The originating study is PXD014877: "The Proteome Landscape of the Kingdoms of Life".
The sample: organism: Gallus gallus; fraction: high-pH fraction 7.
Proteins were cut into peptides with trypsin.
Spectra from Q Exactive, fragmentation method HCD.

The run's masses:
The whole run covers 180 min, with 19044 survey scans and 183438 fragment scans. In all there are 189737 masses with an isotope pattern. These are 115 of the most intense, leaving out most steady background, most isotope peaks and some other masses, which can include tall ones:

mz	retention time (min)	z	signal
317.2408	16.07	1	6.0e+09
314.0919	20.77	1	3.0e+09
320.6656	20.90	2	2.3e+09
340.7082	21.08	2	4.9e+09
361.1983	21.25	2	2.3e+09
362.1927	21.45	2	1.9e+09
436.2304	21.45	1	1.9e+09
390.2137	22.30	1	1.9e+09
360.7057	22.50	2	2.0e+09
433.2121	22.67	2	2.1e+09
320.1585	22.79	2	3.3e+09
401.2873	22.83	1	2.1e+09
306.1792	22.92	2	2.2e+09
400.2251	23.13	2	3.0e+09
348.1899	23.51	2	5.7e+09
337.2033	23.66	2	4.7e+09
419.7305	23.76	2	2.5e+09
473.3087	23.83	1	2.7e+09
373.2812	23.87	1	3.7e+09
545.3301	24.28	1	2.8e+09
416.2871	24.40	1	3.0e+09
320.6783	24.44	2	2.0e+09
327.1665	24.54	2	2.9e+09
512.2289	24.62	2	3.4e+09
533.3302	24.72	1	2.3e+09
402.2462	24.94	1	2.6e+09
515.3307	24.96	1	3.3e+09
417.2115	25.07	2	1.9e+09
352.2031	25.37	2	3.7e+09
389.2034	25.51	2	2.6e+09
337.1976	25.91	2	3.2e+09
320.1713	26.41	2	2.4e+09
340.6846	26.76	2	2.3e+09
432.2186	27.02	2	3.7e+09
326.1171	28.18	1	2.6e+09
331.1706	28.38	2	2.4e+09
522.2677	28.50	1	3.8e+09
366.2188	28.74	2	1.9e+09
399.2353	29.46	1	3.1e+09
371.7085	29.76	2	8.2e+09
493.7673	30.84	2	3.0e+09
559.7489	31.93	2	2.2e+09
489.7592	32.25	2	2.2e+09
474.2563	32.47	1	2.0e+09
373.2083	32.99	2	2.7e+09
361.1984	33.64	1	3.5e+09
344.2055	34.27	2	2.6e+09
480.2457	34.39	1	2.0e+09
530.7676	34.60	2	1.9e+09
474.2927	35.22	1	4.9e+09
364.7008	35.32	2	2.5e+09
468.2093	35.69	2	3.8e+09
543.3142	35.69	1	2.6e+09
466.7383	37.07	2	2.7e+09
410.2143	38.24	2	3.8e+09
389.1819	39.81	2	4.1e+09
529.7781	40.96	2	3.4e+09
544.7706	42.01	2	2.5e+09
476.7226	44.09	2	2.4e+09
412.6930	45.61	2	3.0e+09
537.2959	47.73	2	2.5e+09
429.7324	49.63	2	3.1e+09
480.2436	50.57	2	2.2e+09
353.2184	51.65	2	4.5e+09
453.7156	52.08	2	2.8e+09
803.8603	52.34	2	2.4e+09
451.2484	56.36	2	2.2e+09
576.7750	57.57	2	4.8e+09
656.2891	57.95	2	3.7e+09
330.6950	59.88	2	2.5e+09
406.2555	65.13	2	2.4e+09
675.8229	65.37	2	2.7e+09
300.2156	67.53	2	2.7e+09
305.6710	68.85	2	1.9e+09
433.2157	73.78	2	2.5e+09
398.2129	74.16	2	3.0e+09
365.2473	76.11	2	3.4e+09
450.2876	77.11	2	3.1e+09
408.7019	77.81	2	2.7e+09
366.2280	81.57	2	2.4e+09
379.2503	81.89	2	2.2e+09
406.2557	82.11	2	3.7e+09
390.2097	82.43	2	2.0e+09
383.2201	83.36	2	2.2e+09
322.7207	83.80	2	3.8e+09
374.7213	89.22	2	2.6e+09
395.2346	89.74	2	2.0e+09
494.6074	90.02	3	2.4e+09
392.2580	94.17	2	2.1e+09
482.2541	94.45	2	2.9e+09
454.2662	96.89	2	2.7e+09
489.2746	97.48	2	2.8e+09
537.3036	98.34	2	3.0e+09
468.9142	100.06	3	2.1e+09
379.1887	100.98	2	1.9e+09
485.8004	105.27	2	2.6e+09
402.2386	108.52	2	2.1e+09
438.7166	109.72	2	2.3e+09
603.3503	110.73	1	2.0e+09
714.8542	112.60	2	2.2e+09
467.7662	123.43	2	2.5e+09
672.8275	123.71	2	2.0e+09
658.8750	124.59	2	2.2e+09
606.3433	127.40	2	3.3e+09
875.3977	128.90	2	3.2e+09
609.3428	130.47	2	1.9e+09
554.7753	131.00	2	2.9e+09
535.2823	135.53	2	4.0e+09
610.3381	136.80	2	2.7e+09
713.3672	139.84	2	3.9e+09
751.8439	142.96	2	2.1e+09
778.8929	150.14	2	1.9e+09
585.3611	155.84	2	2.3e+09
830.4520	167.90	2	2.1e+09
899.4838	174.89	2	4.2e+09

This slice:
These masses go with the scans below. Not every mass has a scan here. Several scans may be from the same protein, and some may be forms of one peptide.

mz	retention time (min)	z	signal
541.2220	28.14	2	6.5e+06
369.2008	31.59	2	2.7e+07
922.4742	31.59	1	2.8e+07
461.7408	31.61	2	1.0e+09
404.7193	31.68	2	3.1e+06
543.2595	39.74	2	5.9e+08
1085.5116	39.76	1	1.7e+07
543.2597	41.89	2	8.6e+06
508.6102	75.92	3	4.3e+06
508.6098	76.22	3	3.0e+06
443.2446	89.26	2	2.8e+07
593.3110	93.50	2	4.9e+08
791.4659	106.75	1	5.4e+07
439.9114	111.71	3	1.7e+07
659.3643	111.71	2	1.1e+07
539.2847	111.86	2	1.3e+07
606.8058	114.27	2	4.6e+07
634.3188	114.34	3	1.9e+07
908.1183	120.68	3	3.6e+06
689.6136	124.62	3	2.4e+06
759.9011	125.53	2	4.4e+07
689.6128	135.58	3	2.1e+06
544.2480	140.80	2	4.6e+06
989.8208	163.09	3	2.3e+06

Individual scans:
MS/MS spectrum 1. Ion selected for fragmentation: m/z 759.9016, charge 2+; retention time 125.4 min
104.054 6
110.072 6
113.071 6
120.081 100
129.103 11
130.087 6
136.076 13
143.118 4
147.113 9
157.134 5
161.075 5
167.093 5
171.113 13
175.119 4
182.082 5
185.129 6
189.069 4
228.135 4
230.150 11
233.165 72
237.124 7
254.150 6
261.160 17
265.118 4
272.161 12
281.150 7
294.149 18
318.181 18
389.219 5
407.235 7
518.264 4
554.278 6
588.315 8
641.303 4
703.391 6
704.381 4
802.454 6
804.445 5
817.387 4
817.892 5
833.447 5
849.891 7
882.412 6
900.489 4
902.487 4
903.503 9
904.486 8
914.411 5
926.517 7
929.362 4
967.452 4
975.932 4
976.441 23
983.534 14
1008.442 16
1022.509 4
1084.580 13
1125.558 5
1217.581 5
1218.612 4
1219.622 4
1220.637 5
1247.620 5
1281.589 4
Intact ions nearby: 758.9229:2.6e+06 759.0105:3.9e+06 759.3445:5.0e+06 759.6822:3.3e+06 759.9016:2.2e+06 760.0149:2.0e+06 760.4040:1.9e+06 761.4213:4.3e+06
Plausible peptides:
1. IGTYTGPLQHGIVY (99%)
Protein: Cytosolic purine 5'-nucleotidase (NT5C2, Q5ZIZ4)
Marked peaks: {"983.534": "y9", "136.076": "Imm-Y", "1084.580": "y10", "171.113": "b2", "272.161": "b3", "588.315": "y5", "281.150": "y2", "926.517": "y8", "110.072": "Imm-H", "254.150": "b3-H2O", "554.278": "b11-H2O^2", "182.082": "y1", "1220.637": "b12-H2O", "143.118": "a2", "518.264": "b5-H2O"}

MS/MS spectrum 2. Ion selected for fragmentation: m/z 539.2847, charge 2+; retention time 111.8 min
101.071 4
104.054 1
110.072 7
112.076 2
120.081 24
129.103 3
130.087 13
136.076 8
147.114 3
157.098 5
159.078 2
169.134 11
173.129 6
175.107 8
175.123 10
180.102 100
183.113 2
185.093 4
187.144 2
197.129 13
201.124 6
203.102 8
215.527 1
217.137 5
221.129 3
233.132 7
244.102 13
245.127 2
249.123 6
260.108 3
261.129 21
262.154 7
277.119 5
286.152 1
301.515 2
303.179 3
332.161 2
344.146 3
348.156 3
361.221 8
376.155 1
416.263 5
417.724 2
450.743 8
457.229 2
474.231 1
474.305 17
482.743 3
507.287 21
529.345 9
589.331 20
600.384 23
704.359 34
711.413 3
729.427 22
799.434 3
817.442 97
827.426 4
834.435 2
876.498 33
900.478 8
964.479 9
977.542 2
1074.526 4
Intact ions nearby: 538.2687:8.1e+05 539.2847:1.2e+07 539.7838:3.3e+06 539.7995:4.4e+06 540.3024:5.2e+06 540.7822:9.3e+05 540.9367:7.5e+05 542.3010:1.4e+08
Plausible peptides:
1. LM[+15.9949]LDDIVSR (99%)
Protein: Far upstream element-binding protein 2 (KHSRP, Q8UVD9)
Marked peaks: {"817.442": "y7", "704.359": "y6", "261.129": "b2", "507.287": "prec-CH4SO^2", "589.331": "y5", "474.305": "y4", "197.129": "b2-CH4SO", "964.479": "y8", "450.743": "y8-CH4SO^2", "361.221": "y3", "900.478": "y8-CH4SO", "233.132": "a2", "262.154": "y2", "344.146": "internal-LDD", "482.743": "y8^2", "799.434": "y7-H2O", "245.127": "y2-NH3", "457.229": "internal-LDDI", "104.054": "Imm-M", "376.155": "internal-M[+15.9949]LD", "474.231": "y8-NH3^2"}
Likely co-fragmented peptide: TTFEALIQR (2+, m/z 539.80): b2 203.102, y2 303.179, y3 416.263, y4 529.345, y5 600.384, y6 729.427, y7 876.498, y8 977.542

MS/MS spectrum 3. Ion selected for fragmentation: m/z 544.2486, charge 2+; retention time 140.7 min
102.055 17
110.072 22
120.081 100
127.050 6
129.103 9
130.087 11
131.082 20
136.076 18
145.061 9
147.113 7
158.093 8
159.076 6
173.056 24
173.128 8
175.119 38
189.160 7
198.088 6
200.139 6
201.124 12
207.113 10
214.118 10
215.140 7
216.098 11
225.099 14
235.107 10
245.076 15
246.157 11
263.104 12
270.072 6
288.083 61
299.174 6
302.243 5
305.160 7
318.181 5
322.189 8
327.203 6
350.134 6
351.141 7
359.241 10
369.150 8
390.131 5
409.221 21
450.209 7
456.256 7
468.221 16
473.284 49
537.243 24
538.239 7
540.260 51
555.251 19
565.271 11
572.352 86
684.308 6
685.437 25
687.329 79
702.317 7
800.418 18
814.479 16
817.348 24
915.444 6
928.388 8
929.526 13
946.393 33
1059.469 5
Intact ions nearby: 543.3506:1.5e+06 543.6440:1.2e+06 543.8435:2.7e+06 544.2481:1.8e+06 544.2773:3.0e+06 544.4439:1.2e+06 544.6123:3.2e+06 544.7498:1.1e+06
Plausible peptides:
1. DGDLFMSFR (99%)
Protein: Cytosolic purine 5'-nucleotidase (NT5C2, Q5ZIZ4)
Marked peaks: {"120.081": "Imm-F", "687.329": "y5", "288.083": "b3", "540.260": "y4", "175.119": "y1", "173.056": "b2", "409.221": "y3", "800.418": "y6", "145.061": "a2", "158.093": "y1-NH3", "322.189": "y2", "305.160": "y2-NH3", "915.444": "y7", "270.072": "b3-H2O"}
Likely co-fragmented peptide: HSGSVSFDEIVNIAR (3+, m/z 544.28): b2 225.099, y2 246.157, y3 359.241, b4 369.150, b5 468.221, y4 473.284, b6 555.251, y5 572.352, y6 685.437, b7 702.317, y7 814.479, b8 817.348, b9 946.393, b10 1059.469

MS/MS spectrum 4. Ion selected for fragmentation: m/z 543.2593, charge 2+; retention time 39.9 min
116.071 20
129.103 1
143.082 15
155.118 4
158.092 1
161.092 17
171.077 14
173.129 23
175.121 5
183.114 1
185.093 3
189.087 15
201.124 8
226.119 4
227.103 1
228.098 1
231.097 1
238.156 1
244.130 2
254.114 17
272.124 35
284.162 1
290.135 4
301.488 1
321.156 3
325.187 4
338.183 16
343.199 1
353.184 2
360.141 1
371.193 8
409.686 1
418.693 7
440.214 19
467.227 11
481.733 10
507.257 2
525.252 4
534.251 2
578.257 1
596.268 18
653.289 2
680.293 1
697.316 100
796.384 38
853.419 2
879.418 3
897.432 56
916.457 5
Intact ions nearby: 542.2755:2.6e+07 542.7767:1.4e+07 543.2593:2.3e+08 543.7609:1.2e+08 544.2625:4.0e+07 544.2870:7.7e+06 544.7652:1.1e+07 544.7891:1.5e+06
Plausible peptides:
1. STTVTEEYR (99%)
Protein: Far upstream element-binding protein 2 (KHSRP, Q8UVD9)
Marked peaks: {"697.316": "y5", "897.432": "y7", "796.384": "y6", "272.124": "b3-H2O", "173.129": "internal-TV-CO", "440.214": "y7-H2O^2", "596.268": "y4", "161.092": "a2", "338.183": "y2", "189.087": "b2", "171.077": "b2-H2O", "467.227": "y3", "201.124": "internal-TV", "371.193": "b4-H2O", "175.121": "y1", "290.135": "b3", "321.156": "y2-NH3", "879.418": "y7-H2O", "534.251": "prec-H2O^2", "231.097": "internal-TE", "158.092": "y1-NH3", "680.293": "y5-NH3", "578.257": "y4-H2O", "183.114": "internal-TV-H2O", "360.141": "internal-TEE"}

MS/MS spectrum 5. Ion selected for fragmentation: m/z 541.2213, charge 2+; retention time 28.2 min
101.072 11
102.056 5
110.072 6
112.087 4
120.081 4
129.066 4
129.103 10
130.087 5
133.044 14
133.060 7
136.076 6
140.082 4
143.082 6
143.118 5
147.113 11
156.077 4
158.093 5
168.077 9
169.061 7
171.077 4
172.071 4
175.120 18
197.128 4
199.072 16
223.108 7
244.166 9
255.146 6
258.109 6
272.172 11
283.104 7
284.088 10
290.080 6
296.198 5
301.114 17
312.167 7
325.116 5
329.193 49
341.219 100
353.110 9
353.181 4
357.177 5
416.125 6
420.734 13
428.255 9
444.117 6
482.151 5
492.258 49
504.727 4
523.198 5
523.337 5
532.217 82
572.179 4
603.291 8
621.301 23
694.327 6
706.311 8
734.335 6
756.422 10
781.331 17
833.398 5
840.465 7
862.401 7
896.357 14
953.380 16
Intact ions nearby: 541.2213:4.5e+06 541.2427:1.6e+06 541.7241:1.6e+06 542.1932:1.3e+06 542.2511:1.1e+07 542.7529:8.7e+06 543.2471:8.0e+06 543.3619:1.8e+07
Plausible peptides:
1. QGDC[+57.0215]EYGPR (99%)
Protein: Far upstream element-binding protein 2 (KHSRP, Q8UVD9)
Marked peaks: {"532.217": "prec-H2O^2", "492.258": "y4", "329.193": "y3", "621.301": "y5", "175.120": "y1", "781.331": "y6", "301.114": "b3", "953.380": "y8", "133.044": "Imm-C(cam)", "896.357": "y7", "272.172": "y2", "101.072": "a1", "284.088": "b3-NH3", "168.077": "b2-H2O", "603.291": "y5-H2O", "283.104": "b3-H2O", "312.167": "y3-NH3", "169.061": "b2-NH3", "444.117": "b4-NH3", "290.080": "internal-C[+57.0215]E", "136.076": "Imm-Y", "255.146": "y2-NH3", "158.093": "a2", "102.056": "Imm-E", "572.179": "b5-H2O", "112.087": "Imm-R-NH3"}

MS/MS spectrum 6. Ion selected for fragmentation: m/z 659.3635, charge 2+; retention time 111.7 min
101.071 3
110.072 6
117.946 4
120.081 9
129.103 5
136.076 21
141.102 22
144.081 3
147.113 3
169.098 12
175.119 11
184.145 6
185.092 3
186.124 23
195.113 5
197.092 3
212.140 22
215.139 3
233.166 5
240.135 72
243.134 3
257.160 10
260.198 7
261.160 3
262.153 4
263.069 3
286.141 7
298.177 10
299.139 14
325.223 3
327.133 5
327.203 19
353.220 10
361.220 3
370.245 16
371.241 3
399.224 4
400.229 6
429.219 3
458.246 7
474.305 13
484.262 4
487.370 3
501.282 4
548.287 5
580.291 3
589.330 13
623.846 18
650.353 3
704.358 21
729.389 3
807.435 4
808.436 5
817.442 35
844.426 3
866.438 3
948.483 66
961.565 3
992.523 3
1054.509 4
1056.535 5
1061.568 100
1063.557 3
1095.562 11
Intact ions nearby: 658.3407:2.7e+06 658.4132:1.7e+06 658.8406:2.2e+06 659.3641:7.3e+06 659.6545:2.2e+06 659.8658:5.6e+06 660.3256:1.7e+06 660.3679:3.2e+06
Relative to scan 2, this peptide measures about 240.16 Da heavier. The peaks in common include that scan's y2, y3, y4, y5, y6 and y7. Moved by the same mass: scan 2's b2 to 501.282 (b4 here).
Plausible peptides:
1. AK[+57.0215]LMLDDIVSR (75%)
2. other (25%)
Protein: Far upstream element-binding protein 2 (KHSRP, Q8UVD9), if the peptide is right
Marked peaks: {"1061.568": "y9", "240.135": "b2-NH3", "948.483": "y8", "817.442": "y7", "704.358": "y6", "623.846": "y10^2", "370.245": "b3", "589.330": "y5", "474.305": "y4", "175.119": "y1", "353.220": "b3-NH3", "257.160": "b2", "484.262": "b4-NH3", "501.282": "b4", "262.153": "y2", "361.220": "y3", "844.426": "b7", "650.353": "prec-H2O^2"}

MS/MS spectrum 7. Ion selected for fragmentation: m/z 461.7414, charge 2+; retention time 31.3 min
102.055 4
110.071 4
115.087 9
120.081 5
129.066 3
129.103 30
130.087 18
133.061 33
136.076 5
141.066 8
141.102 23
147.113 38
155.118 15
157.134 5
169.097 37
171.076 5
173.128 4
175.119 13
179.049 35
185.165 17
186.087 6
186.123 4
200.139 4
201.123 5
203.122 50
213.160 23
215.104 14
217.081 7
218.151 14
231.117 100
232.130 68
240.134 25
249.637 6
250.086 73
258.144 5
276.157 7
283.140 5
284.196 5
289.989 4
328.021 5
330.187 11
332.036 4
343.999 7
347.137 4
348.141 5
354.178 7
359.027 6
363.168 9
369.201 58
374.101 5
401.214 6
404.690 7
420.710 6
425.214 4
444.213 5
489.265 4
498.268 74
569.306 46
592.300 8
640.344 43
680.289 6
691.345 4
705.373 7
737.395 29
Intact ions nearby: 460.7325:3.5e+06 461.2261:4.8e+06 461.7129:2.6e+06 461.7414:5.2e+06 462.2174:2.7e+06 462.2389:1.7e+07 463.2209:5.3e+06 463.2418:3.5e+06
Plausible peptides:
1. GGAPAAPPER (99%)
Protein: Far upstream element-binding protein 2 (KHSRP, Q8UVD9)
Marked peaks: {"498.268": "y4", "369.201": "y7^2", "569.306": "y5", "640.344": "y6", "737.395": "y7", "240.134": "internal-APA", "175.119": "y1", "354.178": "b5", "186.087": "b3", "401.214": "y3", "283.140": "b4", "425.214": "b6", "102.055": "Imm-E"}

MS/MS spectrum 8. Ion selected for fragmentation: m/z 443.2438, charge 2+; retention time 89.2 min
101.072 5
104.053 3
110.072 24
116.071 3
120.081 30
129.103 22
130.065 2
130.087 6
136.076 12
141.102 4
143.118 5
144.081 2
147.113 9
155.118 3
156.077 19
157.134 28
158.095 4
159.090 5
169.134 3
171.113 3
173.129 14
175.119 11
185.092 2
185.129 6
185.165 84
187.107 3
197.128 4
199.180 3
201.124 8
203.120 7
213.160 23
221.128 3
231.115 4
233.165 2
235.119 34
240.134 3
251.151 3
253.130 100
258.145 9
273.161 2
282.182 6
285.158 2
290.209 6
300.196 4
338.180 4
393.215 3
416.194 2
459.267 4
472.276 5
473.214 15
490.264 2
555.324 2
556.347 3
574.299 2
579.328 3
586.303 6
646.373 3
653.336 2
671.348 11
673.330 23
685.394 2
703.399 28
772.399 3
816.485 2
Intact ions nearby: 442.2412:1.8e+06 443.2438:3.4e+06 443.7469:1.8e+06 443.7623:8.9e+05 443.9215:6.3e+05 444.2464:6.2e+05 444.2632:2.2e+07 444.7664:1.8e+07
Plausible peptides:
1. LVSIGYPH (99%)
Protein: Cytosolic purine 5'-nucleotidase (NT5C2, Q5ZIZ4)
Marked peaks: {"253.130": "y2", "185.165": "a2", "235.119": "y2-H2O", "110.072": "Imm-H", "673.330": "y6", "213.160": "b2", "156.077": "y1", "473.214": "y4", "173.129": "internal-SI-CO", "136.076": "Imm-Y", "258.145": "internal-SIG", "201.124": "internal-SI", "282.182": "b3-H2O", "586.303": "y5", "143.118": "internal-IG-CO", "300.196": "b3", "240.134": "internal-SIG-H2O", "772.399": "y7", "187.107": "internal-VS", "171.113": "internal-IG", "416.194": "y3"}

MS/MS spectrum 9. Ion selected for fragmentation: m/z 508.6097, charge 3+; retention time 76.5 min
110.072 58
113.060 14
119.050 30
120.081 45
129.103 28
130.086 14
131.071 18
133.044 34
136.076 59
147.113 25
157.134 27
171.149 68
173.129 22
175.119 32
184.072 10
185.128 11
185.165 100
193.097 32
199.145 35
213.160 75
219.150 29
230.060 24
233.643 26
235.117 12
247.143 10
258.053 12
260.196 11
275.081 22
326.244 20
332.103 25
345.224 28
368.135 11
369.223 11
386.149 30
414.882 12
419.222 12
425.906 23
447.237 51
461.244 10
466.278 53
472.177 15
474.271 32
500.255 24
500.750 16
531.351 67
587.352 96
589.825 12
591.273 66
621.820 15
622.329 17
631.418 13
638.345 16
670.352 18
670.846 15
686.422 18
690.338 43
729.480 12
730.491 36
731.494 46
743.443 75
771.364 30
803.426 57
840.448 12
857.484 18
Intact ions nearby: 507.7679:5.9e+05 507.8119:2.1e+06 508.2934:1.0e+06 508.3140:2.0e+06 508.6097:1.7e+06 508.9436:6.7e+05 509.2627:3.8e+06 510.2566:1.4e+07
Plausible peptides:
1. ALPPQLGPM[+15.9949]HPPPR (55%)
2. other (45%)
Protein: Far upstream element-binding protein 2 (KHSRP, Q8UVD9), if the peptide is right
Marked peaks: {"110.072": "Imm-H", "466.278": "y4", "447.237": "y12^3", "175.119": "y1", "157.134": "a2", "233.643": "y4^2", "857.484": "b9-CH4SO", "670.352": "y12^2", "500.750": "y9-NH3^2", "621.820": "y11^2", "840.448": "y8-CH4SO", "589.825": "y11-CH4SO^2", "369.223": "y3", "185.128": "b2"}

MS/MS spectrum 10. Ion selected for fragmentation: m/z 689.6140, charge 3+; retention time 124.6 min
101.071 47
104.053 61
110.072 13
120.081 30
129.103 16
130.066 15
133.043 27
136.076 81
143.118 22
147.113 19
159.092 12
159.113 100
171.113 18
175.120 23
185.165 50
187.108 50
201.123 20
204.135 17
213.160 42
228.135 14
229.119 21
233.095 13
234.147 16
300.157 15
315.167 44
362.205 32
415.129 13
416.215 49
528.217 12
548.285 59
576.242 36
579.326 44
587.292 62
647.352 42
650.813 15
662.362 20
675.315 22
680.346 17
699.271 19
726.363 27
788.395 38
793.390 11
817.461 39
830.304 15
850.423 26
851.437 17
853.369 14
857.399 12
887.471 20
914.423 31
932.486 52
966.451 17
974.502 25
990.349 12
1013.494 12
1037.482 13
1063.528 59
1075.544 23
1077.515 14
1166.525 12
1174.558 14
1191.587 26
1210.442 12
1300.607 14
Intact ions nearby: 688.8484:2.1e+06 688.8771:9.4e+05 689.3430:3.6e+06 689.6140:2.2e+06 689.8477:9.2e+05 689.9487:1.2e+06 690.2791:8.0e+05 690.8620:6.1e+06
Plausible peptides:
1. VTHDMDMC[+57.0215]YGMM[+15.9949]GSLFR (95%)
Protein: Cytosolic purine 5'-nucleotidase (NT5C2, Q5ZIZ4)
Marked peaks: {"136.076": "Imm-Y", "104.053": "Imm-M", "579.326": "y5", "914.423": "y8", "120.081": "Imm-F", "133.043": "Imm-C(cam)", "726.363": "y6", "850.423": "y8-CH4SO", "175.120": "y1", "201.123": "b2", "662.362": "y6-CH4SO", "699.271": "b6", "830.304": "b7", "110.072": "Imm-H", "990.349": "b8", "1013.494": "y9-CH4SO", "857.399": "y7", "1210.442": "b10"}

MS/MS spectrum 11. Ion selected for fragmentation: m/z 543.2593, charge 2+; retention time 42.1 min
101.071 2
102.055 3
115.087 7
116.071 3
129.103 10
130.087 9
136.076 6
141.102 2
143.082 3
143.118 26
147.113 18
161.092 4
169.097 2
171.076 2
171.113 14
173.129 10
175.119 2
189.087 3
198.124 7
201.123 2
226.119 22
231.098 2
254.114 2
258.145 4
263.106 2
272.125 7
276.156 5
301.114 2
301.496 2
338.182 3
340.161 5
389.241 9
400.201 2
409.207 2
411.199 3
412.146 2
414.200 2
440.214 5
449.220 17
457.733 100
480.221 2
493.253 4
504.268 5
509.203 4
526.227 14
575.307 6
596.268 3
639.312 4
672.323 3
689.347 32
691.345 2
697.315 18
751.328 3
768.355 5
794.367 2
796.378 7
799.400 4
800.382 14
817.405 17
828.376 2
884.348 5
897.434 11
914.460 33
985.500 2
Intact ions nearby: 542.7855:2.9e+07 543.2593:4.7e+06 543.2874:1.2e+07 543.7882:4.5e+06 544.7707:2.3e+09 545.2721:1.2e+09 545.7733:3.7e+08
Same precursor as scan 4, but 2 min later. Shared peaks include that scan's b2, y1, y2, y4, y5, y6 and y7.
Plausible peptides:
1. STTVTEEYR (99%)
Protein: Far upstream element-binding protein 2 (KHSRP, Q8UVD9)
Marked peaks: {"697.315": "y5", "449.220": "y7^2", "897.434": "y7", "272.125": "b3-H2O", "796.378": "y6", "136.076": "Imm-Y", "440.214": "y7-H2O^2", "161.092": "a2", "596.268": "y4", "102.055": "Imm-E", "338.182": "y2", "189.087": "b2", "175.119": "y1", "171.076": "b2-H2O"}
Likely co-fragmented peptide: VAPQNADLEK (2+, m/z 542.79): y1 147.113, b2 171.113, y2 276.156, y3 389.241, y4 504.268, y5 575.307, y6 689.347, y7 817.405, y8 914.460, y9 985.500

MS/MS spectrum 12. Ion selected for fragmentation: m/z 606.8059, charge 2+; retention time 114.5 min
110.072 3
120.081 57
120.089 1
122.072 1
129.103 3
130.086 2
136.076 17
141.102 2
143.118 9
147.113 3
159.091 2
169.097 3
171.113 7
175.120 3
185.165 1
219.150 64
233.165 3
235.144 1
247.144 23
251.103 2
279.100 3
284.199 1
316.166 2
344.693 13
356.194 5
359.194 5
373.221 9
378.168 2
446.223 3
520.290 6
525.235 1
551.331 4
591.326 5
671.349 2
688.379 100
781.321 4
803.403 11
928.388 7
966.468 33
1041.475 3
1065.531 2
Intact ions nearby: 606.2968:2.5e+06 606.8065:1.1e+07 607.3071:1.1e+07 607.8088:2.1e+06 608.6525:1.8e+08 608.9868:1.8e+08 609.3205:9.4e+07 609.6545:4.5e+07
Plausible peptides:
1. FVYDPAFPTR (99%)
Protein: Cytosolic purine 5'-nucleotidase (NT5C2, Q5ZIZ4)
Marked peaks: {"688.379": "y6", "219.150": "a2", "120.081": "Imm-F", "966.468": "y8", "247.144": "b2", "136.076": "Imm-Y", "344.693": "y6^2", "803.403": "y7", "373.221": "y3", "520.290": "y4", "591.326": "y5", "356.194": "y3-NH3", "175.120": "y1", "169.097": "internal-PA", "279.100": "internal-YD", "251.103": "internal-YD-CO", "671.349": "y6-NH3", "316.166": "internal-PAF", "141.102": "internal-PA-CO", "1065.531": "y9", "378.168": "internal-VYD", "525.235": "b4"}

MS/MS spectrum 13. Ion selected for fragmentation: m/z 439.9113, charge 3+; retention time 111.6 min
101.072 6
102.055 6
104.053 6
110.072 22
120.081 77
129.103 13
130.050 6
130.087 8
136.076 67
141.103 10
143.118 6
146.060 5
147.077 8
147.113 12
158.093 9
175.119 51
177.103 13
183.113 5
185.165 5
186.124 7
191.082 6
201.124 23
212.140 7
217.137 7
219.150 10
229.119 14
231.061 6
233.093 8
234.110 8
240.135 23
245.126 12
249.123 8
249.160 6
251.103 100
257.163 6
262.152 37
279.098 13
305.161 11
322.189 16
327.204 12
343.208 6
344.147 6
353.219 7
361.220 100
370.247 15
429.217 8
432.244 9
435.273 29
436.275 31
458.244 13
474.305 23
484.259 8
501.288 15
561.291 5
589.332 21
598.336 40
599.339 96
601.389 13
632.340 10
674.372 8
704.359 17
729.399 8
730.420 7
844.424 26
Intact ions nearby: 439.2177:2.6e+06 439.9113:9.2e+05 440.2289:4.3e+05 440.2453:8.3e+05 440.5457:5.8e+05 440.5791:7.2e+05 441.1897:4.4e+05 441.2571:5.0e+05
Compared with scan 2, this peptide measures about 240.16 Da heavier. The peaks in common include that scan's y2, y3, y4, y5 and y6. Moved by the same mass: scan 2's b2 to 501.288 (b4 here).
Plausible peptides:
1. AK[+57.0215]LMLDDIVSR (50%)
2. [+57.0215]-AKLMLDDIVSR (20%)
3. other (30%)
Positional isomers that this scan does not fully resolve.
Protein: Far upstream element-binding protein 2 (KHSRP, Q8UVD9), if the peptide is right
Marked peaks for the leading candidate: {"361.220": "y3", "175.119": "y1", "262.152": "y2", "844.424": "b7", "240.135": "b2-NH3", "474.305": "y4", "589.332": "y5", "704.359": "y6", "370.247": "b3", "501.288": "b4", "245.126": "y2-NH3", "158.093": "y1-NH3", "484.259": "b4-NH3", "729.399": "b6", "353.219": "b3-NH3", "257.163": "b2", "343.208": "y3-H2O", "344.147": "internal-LDD", "104.053": "Imm-M"}

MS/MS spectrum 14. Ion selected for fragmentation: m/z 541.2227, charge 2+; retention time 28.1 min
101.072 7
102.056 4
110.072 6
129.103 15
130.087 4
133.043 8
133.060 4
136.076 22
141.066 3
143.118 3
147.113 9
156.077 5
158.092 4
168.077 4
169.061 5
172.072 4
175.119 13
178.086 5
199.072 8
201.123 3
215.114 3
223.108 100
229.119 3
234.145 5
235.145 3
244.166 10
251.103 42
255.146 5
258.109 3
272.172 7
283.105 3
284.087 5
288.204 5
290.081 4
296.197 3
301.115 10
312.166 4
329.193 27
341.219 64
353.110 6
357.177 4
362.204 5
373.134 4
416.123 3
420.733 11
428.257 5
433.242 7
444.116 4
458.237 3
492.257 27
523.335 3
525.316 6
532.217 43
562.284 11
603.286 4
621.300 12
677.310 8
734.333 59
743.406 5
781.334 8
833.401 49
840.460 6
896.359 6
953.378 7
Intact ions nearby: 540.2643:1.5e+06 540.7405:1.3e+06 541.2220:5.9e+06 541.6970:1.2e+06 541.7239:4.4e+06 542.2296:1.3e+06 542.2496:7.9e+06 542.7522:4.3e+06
Same precursor as scan 5 and at about the same time. The peaks in common include scan 5's y1, y2, y3, y4, y5, y6, y7 and y8.
Plausible peptides:
1. QGDC[+57.0215]EYGPR (99%)
Protein: Far upstream element-binding protein 2 (KHSRP, Q8UVD9)
Marked peaks: {"532.217": "prec-H2O^2", "329.193": "y3", "492.257": "y4", "136.076": "Imm-Y", "175.119": "y1", "621.300": "y5", "301.115": "b3", "133.043": "Imm-C(cam)", "781.334": "y6", "953.378": "y8", "101.072": "a1", "272.172": "y2", "896.359": "y7", "284.087": "b3-NH3", "255.146": "y2-NH3", "169.061": "b2-NH3", "168.077": "b2-H2O", "312.166": "y3-NH3", "158.092": "a2", "603.286": "y5-H2O", "102.056": "Imm-E", "444.116": "b4-NH3", "283.105": "b3-H2O"}

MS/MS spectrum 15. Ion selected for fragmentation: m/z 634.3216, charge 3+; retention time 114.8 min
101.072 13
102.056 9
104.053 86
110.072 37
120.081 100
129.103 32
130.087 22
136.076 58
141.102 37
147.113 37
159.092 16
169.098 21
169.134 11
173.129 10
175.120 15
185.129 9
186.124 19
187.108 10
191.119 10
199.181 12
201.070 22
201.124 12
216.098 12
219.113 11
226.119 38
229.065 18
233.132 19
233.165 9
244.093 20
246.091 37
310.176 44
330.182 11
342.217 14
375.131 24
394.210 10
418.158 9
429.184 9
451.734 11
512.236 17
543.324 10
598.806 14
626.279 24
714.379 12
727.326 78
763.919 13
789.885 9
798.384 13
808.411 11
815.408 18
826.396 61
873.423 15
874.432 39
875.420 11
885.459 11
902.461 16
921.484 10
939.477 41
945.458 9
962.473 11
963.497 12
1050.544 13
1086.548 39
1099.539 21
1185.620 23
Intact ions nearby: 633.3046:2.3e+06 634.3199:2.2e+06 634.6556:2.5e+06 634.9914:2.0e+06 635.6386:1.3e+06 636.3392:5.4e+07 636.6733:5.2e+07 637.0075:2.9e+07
Plausible peptides:
1. MNEVGK[+57.0215]VFLVTNSDYK (75%)
2. other (25%)
Protein: Cytosolic purine 5'-nucleotidase (NT5C2, Q5ZIZ4), if the peptide is right
Marked peaks: {"120.081": "Imm-F", "104.053": "Imm-M", "727.326": "y6", "826.396": "y7", "136.076": "Imm-Y", "310.176": "y2", "939.477": "y8", "1086.548": "y9", "246.091": "b2", "147.113": "y1", "129.103": "y1-H2O", "626.279": "y5", "375.131": "b3", "1185.620": "y10", "130.087": "y1-NH3", "244.093": "internal-NE", "815.408": "b7", "229.065": "b2-NH3", "512.236": "y4", "342.217": "internal-VGK[+57.0215]", "763.919": "y13^2", "798.384": "b7-NH3", "201.124": "internal-VT", "216.098": "internal-TN", "714.379": "y12^2", "885.459": "y15^2", "962.473": "b8", "173.129": "internal-VT-CO", "418.158": "internal-TNSD", "945.458": "b8-NH3", "102.056": "Imm-E"}

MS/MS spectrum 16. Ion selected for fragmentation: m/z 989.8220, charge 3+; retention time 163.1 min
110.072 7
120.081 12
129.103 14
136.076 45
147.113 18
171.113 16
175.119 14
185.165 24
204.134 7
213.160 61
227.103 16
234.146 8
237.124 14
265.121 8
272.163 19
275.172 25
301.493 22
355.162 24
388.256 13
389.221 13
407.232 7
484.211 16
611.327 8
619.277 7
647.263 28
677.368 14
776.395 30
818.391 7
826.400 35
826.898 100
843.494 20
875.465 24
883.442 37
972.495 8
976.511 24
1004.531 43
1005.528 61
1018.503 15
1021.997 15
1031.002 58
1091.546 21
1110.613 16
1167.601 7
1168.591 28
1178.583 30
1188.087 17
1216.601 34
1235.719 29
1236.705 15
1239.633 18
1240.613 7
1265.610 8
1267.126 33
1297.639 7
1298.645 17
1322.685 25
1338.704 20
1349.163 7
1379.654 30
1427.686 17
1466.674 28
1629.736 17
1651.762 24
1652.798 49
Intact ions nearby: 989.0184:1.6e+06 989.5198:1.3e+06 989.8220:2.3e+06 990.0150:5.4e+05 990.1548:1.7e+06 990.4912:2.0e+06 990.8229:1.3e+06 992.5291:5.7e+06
Plausible peptides:
1. IGTYTGPLQ[+0.9840]HGIVYSGGSSDTVC[+57.0215]DLLGAK (95%)
Protein: Cytosolic purine 5'-nucleotidase (NT5C2, Q5ZIZ4)
Marked peaks: {"136.076": "Imm-Y", "1216.601": "y24^2", "1267.126": "y25^2", "1379.654": "y14", "1178.583": "y11", "776.395": "y7", "1466.674": "y15", "275.172": "y3", "875.465": "y8", "976.511": "y9", "1091.546": "y10", "1338.704": "b13", "272.163": "b3", "147.113": "y1", "1239.633": "b12", "1629.736": "y16", "1427.686": "y28^2", "1188.087": "y23^2", "171.113": "b2", "1018.503": "y20^2", "129.103": "y1-H2O", "388.256": "y4", "1265.610": "y12", "611.327": "b12-H2O^2", "110.072": "Imm-H"}

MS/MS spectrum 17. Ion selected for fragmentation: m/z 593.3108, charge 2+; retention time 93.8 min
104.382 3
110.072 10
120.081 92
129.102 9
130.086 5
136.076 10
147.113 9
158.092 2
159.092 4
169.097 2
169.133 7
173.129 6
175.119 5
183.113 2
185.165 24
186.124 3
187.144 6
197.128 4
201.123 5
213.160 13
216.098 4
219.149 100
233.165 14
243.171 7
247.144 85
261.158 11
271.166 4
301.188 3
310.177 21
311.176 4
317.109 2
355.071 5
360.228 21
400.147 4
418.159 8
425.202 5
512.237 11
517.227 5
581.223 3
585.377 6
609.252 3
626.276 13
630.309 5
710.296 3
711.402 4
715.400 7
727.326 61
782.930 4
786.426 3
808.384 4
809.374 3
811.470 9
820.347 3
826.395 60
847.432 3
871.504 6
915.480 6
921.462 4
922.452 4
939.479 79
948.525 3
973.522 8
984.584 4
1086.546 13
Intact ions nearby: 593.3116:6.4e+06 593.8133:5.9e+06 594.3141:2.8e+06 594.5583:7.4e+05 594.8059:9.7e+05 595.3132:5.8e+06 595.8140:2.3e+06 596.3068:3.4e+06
Plausible peptides:
1. VFLVTNSDYK (99%)
Protein: Cytosolic purine 5'-nucleotidase (NT5C2, Q5ZIZ4)
Marked peaks: {"219.149": "a2", "120.081": "Imm-F", "247.144": "b2", "939.479": "y8", "727.326": "y6", "826.395": "y7", "185.165": "internal-LV-CO", "310.177": "y2", "360.228": "b3", "233.165": "internal-FL-CO", "626.276": "y5", "213.160": "internal-LV", "1086.546": "y9", "512.237": "y4", "261.158": "internal-FL", "136.076": "Imm-Y", "129.102": "y1-H2O", "147.113": "y1", "418.159": "internal-TNSD", "173.129": "internal-VT-CO", "425.202": "y3", "201.123": "internal-VT", "130.086": "y1-NH3", "216.098": "internal-TN", "808.384": "y7-H2O", "921.462": "y8-H2O", "922.452": "y8-NH3", "809.374": "y7-NH3", "710.296": "y6-NH3", "609.252": "y5-NH3", "317.109": "internal-NSD", "183.113": "internal-VT-H2O"}

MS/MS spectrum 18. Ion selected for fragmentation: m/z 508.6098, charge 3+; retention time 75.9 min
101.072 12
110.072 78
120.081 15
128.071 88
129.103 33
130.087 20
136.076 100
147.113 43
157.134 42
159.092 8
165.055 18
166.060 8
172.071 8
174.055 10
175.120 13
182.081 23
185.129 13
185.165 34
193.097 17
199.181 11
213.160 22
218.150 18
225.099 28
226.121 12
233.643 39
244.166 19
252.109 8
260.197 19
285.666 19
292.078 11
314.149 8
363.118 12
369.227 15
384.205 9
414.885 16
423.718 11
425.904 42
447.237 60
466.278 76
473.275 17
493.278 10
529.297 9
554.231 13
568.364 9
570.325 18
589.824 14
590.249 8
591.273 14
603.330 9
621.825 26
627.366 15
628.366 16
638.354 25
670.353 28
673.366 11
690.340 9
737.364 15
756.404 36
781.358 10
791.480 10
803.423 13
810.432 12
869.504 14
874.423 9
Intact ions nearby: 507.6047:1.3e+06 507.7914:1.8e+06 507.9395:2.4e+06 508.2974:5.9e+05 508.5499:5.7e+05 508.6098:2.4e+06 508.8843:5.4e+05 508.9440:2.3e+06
Plausible peptides:
1. ALPPQLGPM[+15.9949]HPPPR (75%)
2. other (25%)
Protein: Far upstream element-binding protein 2 (KHSRP, Q8UVD9), if the peptide is right
Marked peaks: {"110.072": "Imm-H", "466.278": "y4", "447.237": "y12^3", "157.134": "a2", "233.643": "y4^2", "670.353": "y12^2", "621.825": "y11^2", "638.354": "y12-CH4SO^2", "414.885": "y11^3", "369.227": "y3", "589.824": "y11-CH4SO^2", "175.120": "y1", "185.129": "b2", "101.072": "Imm-Q", "493.278": "internal-PPQLG"}

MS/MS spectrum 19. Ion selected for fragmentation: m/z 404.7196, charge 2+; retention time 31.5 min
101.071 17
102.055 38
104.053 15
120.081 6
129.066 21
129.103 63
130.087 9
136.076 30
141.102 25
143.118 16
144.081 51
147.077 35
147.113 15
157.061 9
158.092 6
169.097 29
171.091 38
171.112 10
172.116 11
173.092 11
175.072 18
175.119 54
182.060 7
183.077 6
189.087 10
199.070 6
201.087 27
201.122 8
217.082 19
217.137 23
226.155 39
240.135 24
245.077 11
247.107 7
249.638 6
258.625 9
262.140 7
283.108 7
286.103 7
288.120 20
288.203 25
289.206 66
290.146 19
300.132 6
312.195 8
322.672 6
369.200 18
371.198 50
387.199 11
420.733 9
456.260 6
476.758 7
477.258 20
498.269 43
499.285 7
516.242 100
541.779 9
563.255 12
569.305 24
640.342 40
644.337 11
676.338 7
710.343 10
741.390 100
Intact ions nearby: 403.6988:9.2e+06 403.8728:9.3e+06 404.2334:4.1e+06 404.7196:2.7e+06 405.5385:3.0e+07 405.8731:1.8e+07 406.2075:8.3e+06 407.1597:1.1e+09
Against scan 7, this peptide measures about 114.04 Da lighter. Shared peaks include that scan's y1, y4, y5, y6 and y7^2. Moved by the same mass: that scan's b4 to 169.097 (b2 here), b5 to 240.135 (b3 here).
Plausible peptides:
1. APAAPPER (99%)
Protein: Far upstream element-binding protein 2 (KHSRP, Q8UVD9)
Marked peaks: {"175.119": "y1", "498.269": "y4", "640.342": "y6", "102.055": "Imm-E", "169.097": "b2", "141.102": "a2", "569.305": "y5", "240.135": "b3", "369.200": "y7^2", "158.092": "y1-NH3", "249.638": "y4^2"}

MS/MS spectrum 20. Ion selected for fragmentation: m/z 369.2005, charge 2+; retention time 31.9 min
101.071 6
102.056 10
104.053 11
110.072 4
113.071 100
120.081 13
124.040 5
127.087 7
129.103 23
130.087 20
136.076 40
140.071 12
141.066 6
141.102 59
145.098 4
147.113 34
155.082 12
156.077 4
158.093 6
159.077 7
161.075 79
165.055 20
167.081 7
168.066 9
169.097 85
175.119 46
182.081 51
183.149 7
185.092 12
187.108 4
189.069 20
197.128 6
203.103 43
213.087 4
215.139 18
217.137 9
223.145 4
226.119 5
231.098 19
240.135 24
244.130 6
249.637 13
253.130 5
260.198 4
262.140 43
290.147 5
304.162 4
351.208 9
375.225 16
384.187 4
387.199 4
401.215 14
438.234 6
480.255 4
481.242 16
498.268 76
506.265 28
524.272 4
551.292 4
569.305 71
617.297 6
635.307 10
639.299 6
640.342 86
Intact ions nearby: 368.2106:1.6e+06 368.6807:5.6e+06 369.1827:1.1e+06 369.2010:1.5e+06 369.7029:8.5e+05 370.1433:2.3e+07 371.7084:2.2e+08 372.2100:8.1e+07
Compared with scan 19, the neutral mass is about 71.04 Da lighter. Recurring here: that scan's y1, y4, y4^2, y5 and y6. Moved by the same mass: that scan's b3 to 169.097 (b2 here).
Plausible peptides:
1. PAAPPER (99%)
Protein: Far upstream element-binding protein 2 (KHSRP, Q8UVD9) (or a close relative)
Marked peaks: {"640.342": "y6", "169.097": "b2", "498.268": "y4", "569.305": "y5", "141.102": "a2", "175.119": "y1", "240.135": "b3", "481.242": "y4-NH3", "401.215": "y3", "249.637": "y4^2", "102.056": "Imm-E", "158.093": "y1-NH3", "304.162": "y2", "384.187": "y3-NH3", "480.255": "y4-H2O", "551.292": "y5-H2O"}

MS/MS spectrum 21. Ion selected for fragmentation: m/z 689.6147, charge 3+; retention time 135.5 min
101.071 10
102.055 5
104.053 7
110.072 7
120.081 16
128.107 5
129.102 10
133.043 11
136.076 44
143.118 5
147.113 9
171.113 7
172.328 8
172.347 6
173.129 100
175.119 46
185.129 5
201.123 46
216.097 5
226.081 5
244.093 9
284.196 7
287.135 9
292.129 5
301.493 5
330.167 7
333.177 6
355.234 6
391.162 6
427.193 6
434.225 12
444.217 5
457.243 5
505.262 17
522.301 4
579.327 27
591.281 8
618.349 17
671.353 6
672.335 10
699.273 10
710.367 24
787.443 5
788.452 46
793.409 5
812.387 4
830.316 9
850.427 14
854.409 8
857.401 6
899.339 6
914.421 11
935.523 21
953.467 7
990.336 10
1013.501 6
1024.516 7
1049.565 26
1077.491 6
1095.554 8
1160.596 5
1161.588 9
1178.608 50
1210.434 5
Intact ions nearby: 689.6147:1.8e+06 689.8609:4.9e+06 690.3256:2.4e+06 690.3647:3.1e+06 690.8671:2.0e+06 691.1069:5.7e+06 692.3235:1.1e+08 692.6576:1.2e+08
The same precursor as scan 10, but 11 min later. A modification may sit on another residue here, which would move the fragments between the two sites. The peaks in common include scan 10's b6, b7, b8, b10, y1, y5, y7 and y8.
Plausible peptides:
1. VTHDMDMC[+57.0215]YGM[+15.9949]MGSLFR (98%)
Protein: Cytosolic purine 5'-nucleotidase (NT5C2, Q5ZIZ4)
Marked peaks: {"173.129": "a2", "201.123": "b2", "175.119": "y1", "136.076": "Imm-Y", "579.327": "y5", "710.367": "y6", "120.081": "Imm-F", "850.427": "y8-CH4SO", "914.421": "y8", "133.043": "Imm-C(cam)", "699.273": "b6", "990.336": "b8", "830.316": "b7", "110.072": "Imm-H", "104.053": "Imm-M", "1077.491": "y9", "857.401": "y7", "1210.434": "b10", "522.301": "y4"}
Likely co-fragmented peptide: TVENFVALATGEK (2+, m/z 689.86): y1 147.113, b3 330.167, y3 333.177, y4 434.225, y5 505.262, b5 591.281, y6 618.349, y8 788.452, y9 935.523, y10 1049.565, y11 1178.608

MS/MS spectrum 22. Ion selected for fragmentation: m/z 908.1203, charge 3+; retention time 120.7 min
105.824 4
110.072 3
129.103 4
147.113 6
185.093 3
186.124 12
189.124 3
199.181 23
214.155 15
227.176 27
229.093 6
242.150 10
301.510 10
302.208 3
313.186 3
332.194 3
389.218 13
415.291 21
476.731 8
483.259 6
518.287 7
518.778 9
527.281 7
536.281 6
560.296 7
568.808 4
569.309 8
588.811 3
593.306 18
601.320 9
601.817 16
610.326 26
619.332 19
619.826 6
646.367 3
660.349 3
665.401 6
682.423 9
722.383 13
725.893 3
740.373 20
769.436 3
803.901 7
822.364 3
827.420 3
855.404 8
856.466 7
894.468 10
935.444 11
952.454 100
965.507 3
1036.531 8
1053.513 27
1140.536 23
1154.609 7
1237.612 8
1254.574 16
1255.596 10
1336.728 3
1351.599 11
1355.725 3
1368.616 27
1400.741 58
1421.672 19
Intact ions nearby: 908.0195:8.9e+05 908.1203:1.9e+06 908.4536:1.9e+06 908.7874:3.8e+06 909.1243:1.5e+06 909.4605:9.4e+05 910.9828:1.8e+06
Plausible peptides:
1. QIAAK[+57.0215]IGGDAATTVNNSTPDFGFGGQK (70%)
2. other (30%)
Protein: Far upstream element-binding protein 2 (KHSRP, Q8UVD9), if the peptide is right
Marked peaks: {"952.454": "y9", "1053.513": "y10", "1368.616": "y13", "1140.536": "y11", "740.373": "y7", "619.332": "b13-H2O^2", "593.306": "y6", "1254.574": "y12", "214.155": "a2", "389.218": "y4", "1351.599": "y13-NH3", "242.150": "b2", "894.468": "b9-NH3", "682.423": "b6", "518.778": "b11-NH3^2", "1036.531": "b11-NH3", "569.309": "b12-NH3^2", "476.731": "y9^2", "855.404": "y8", "518.287": "b11-H2O^2", "1154.609": "b12", "527.281": "b11^2", "665.401": "b6-NH3", "536.281": "y5", "229.093": "internal-NN", "483.259": "b10-NH3^2", "147.113": "y1", "619.826": "b13-NH3^2", "568.808": "b12-H2O^2", "129.103": "y1-H2O", "725.893": "b15-H2O^2", "1336.728": "b14-H2O", "313.186": "b3", "965.507": "b10-NH3", "332.194": "y3"}

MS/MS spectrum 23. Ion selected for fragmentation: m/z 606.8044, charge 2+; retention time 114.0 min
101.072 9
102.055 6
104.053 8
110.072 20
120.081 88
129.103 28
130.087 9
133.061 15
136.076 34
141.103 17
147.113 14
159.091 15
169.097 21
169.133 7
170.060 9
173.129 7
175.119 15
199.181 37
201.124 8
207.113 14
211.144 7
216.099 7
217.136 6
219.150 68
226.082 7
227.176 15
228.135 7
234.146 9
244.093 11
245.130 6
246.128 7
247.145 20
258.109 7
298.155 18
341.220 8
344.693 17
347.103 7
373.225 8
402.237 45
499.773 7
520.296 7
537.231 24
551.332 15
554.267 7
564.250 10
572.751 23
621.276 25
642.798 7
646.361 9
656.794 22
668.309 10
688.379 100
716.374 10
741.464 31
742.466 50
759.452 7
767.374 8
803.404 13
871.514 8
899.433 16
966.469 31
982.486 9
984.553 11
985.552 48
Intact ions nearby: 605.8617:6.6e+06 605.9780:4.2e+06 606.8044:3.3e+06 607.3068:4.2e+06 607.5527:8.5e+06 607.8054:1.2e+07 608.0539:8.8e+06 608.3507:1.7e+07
Same precursor as scan 12. Shared peaks include scan 12's b2, y1, y3, y4, y6, y6^2, y7 and y8.
Plausible peptides:
1. FVYDPAFPTR (99%)
Protein: Cytosolic purine 5'-nucleotidase (NT5C2, Q5ZIZ4)
Marked peaks: {"688.379": "y6", "120.081": "Imm-F", "219.150": "a2", "136.076": "Imm-Y", "966.469": "y8", "247.145": "b2", "344.693": "y6^2", "175.119": "y1", "803.404": "y7", "373.225": "y3", "520.296": "y4"}

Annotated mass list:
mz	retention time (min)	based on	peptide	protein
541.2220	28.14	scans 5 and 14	QGDC[+57.0215]EYGPR	KHSRP
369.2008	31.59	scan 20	PAAPPER	KHSRP (or a close relative)
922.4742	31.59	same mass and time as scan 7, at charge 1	GGAPAAPPER	KHSRP
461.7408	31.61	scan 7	GGAPAAPPER	KHSRP
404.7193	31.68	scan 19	APAAPPER	KHSRP
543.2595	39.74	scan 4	STTVTEEYR	KHSRP
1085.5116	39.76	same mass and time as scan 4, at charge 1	STTVTEEYR	KHSRP
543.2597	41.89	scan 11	STTVTEEYR	KHSRP
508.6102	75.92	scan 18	ALPPQLGPM[+15.9949]HPPPR (uncertain)	KHSRP, if the peptide is right
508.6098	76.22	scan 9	ALPPQLGPM[+15.9949]HPPPR (uncertain)	KHSRP, if the peptide is right
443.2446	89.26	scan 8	LVSIGYPH	NT5C2
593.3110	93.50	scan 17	VFLVTNSDYK	NT5C2
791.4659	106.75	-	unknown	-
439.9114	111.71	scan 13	AK[+57.0215]LMLDDIVSR (uncertain)	KHSRP, if the peptide is right
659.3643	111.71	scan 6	AK[+57.0215]LMLDDIVSR (uncertain)	KHSRP, if the peptide is right
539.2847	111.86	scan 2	LM[+15.9949]LDDIVSR	KHSRP
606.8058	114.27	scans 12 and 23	FVYDPAFPTR	NT5C2
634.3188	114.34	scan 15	MNEVGK[+57.0215]VFLVTNSDYK (uncertain)	NT5C2, if the peptide is right
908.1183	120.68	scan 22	QIAAK[+57.0215]IGGDAATTVNNSTPDFGFGGQK (uncertain)	KHSRP, if the peptide is right
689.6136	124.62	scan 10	VTHDMDMC[+57.0215]YGMM[+15.9949]GSLFR	NT5C2
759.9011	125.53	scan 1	IGTYTGPLQHGIVY	NT5C2
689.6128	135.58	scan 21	VTHDMDMC[+57.0215]YGM[+15.9949]MGSLFR	NT5C2
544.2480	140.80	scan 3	DGDLFMSFR	NT5C2
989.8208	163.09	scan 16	IGTYTGPLQ[+0.9840]HGIVYSGGSSDTVC[+57.0215]DLLGAK	NT5C2

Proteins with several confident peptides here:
- Scans 1, 3, 8, 10, 12, 16, 17, 21 and 23: 7 peptides of Cytosolic purine 5'-nucleotidase (NT5C2, Q5ZIZ4). These scans cover residues 77-84, 89-98, 187-195, 245-254, 314-342 and 426-442 of its 569 residues. Scan 15 may belong here too.
- Scans 2, 4, 5, 7, 11, 14, 19 and 20: 6 peptides of Far upstream element-binding protein 2 (KHSRP, Q8UVD9). These scans cover residues 142-160, 206-214 and 270-278 of its 769 residues. 1 of the peptides could also come from a close relative. Scans 6, 9, 13, 18 and 22 may belong here too.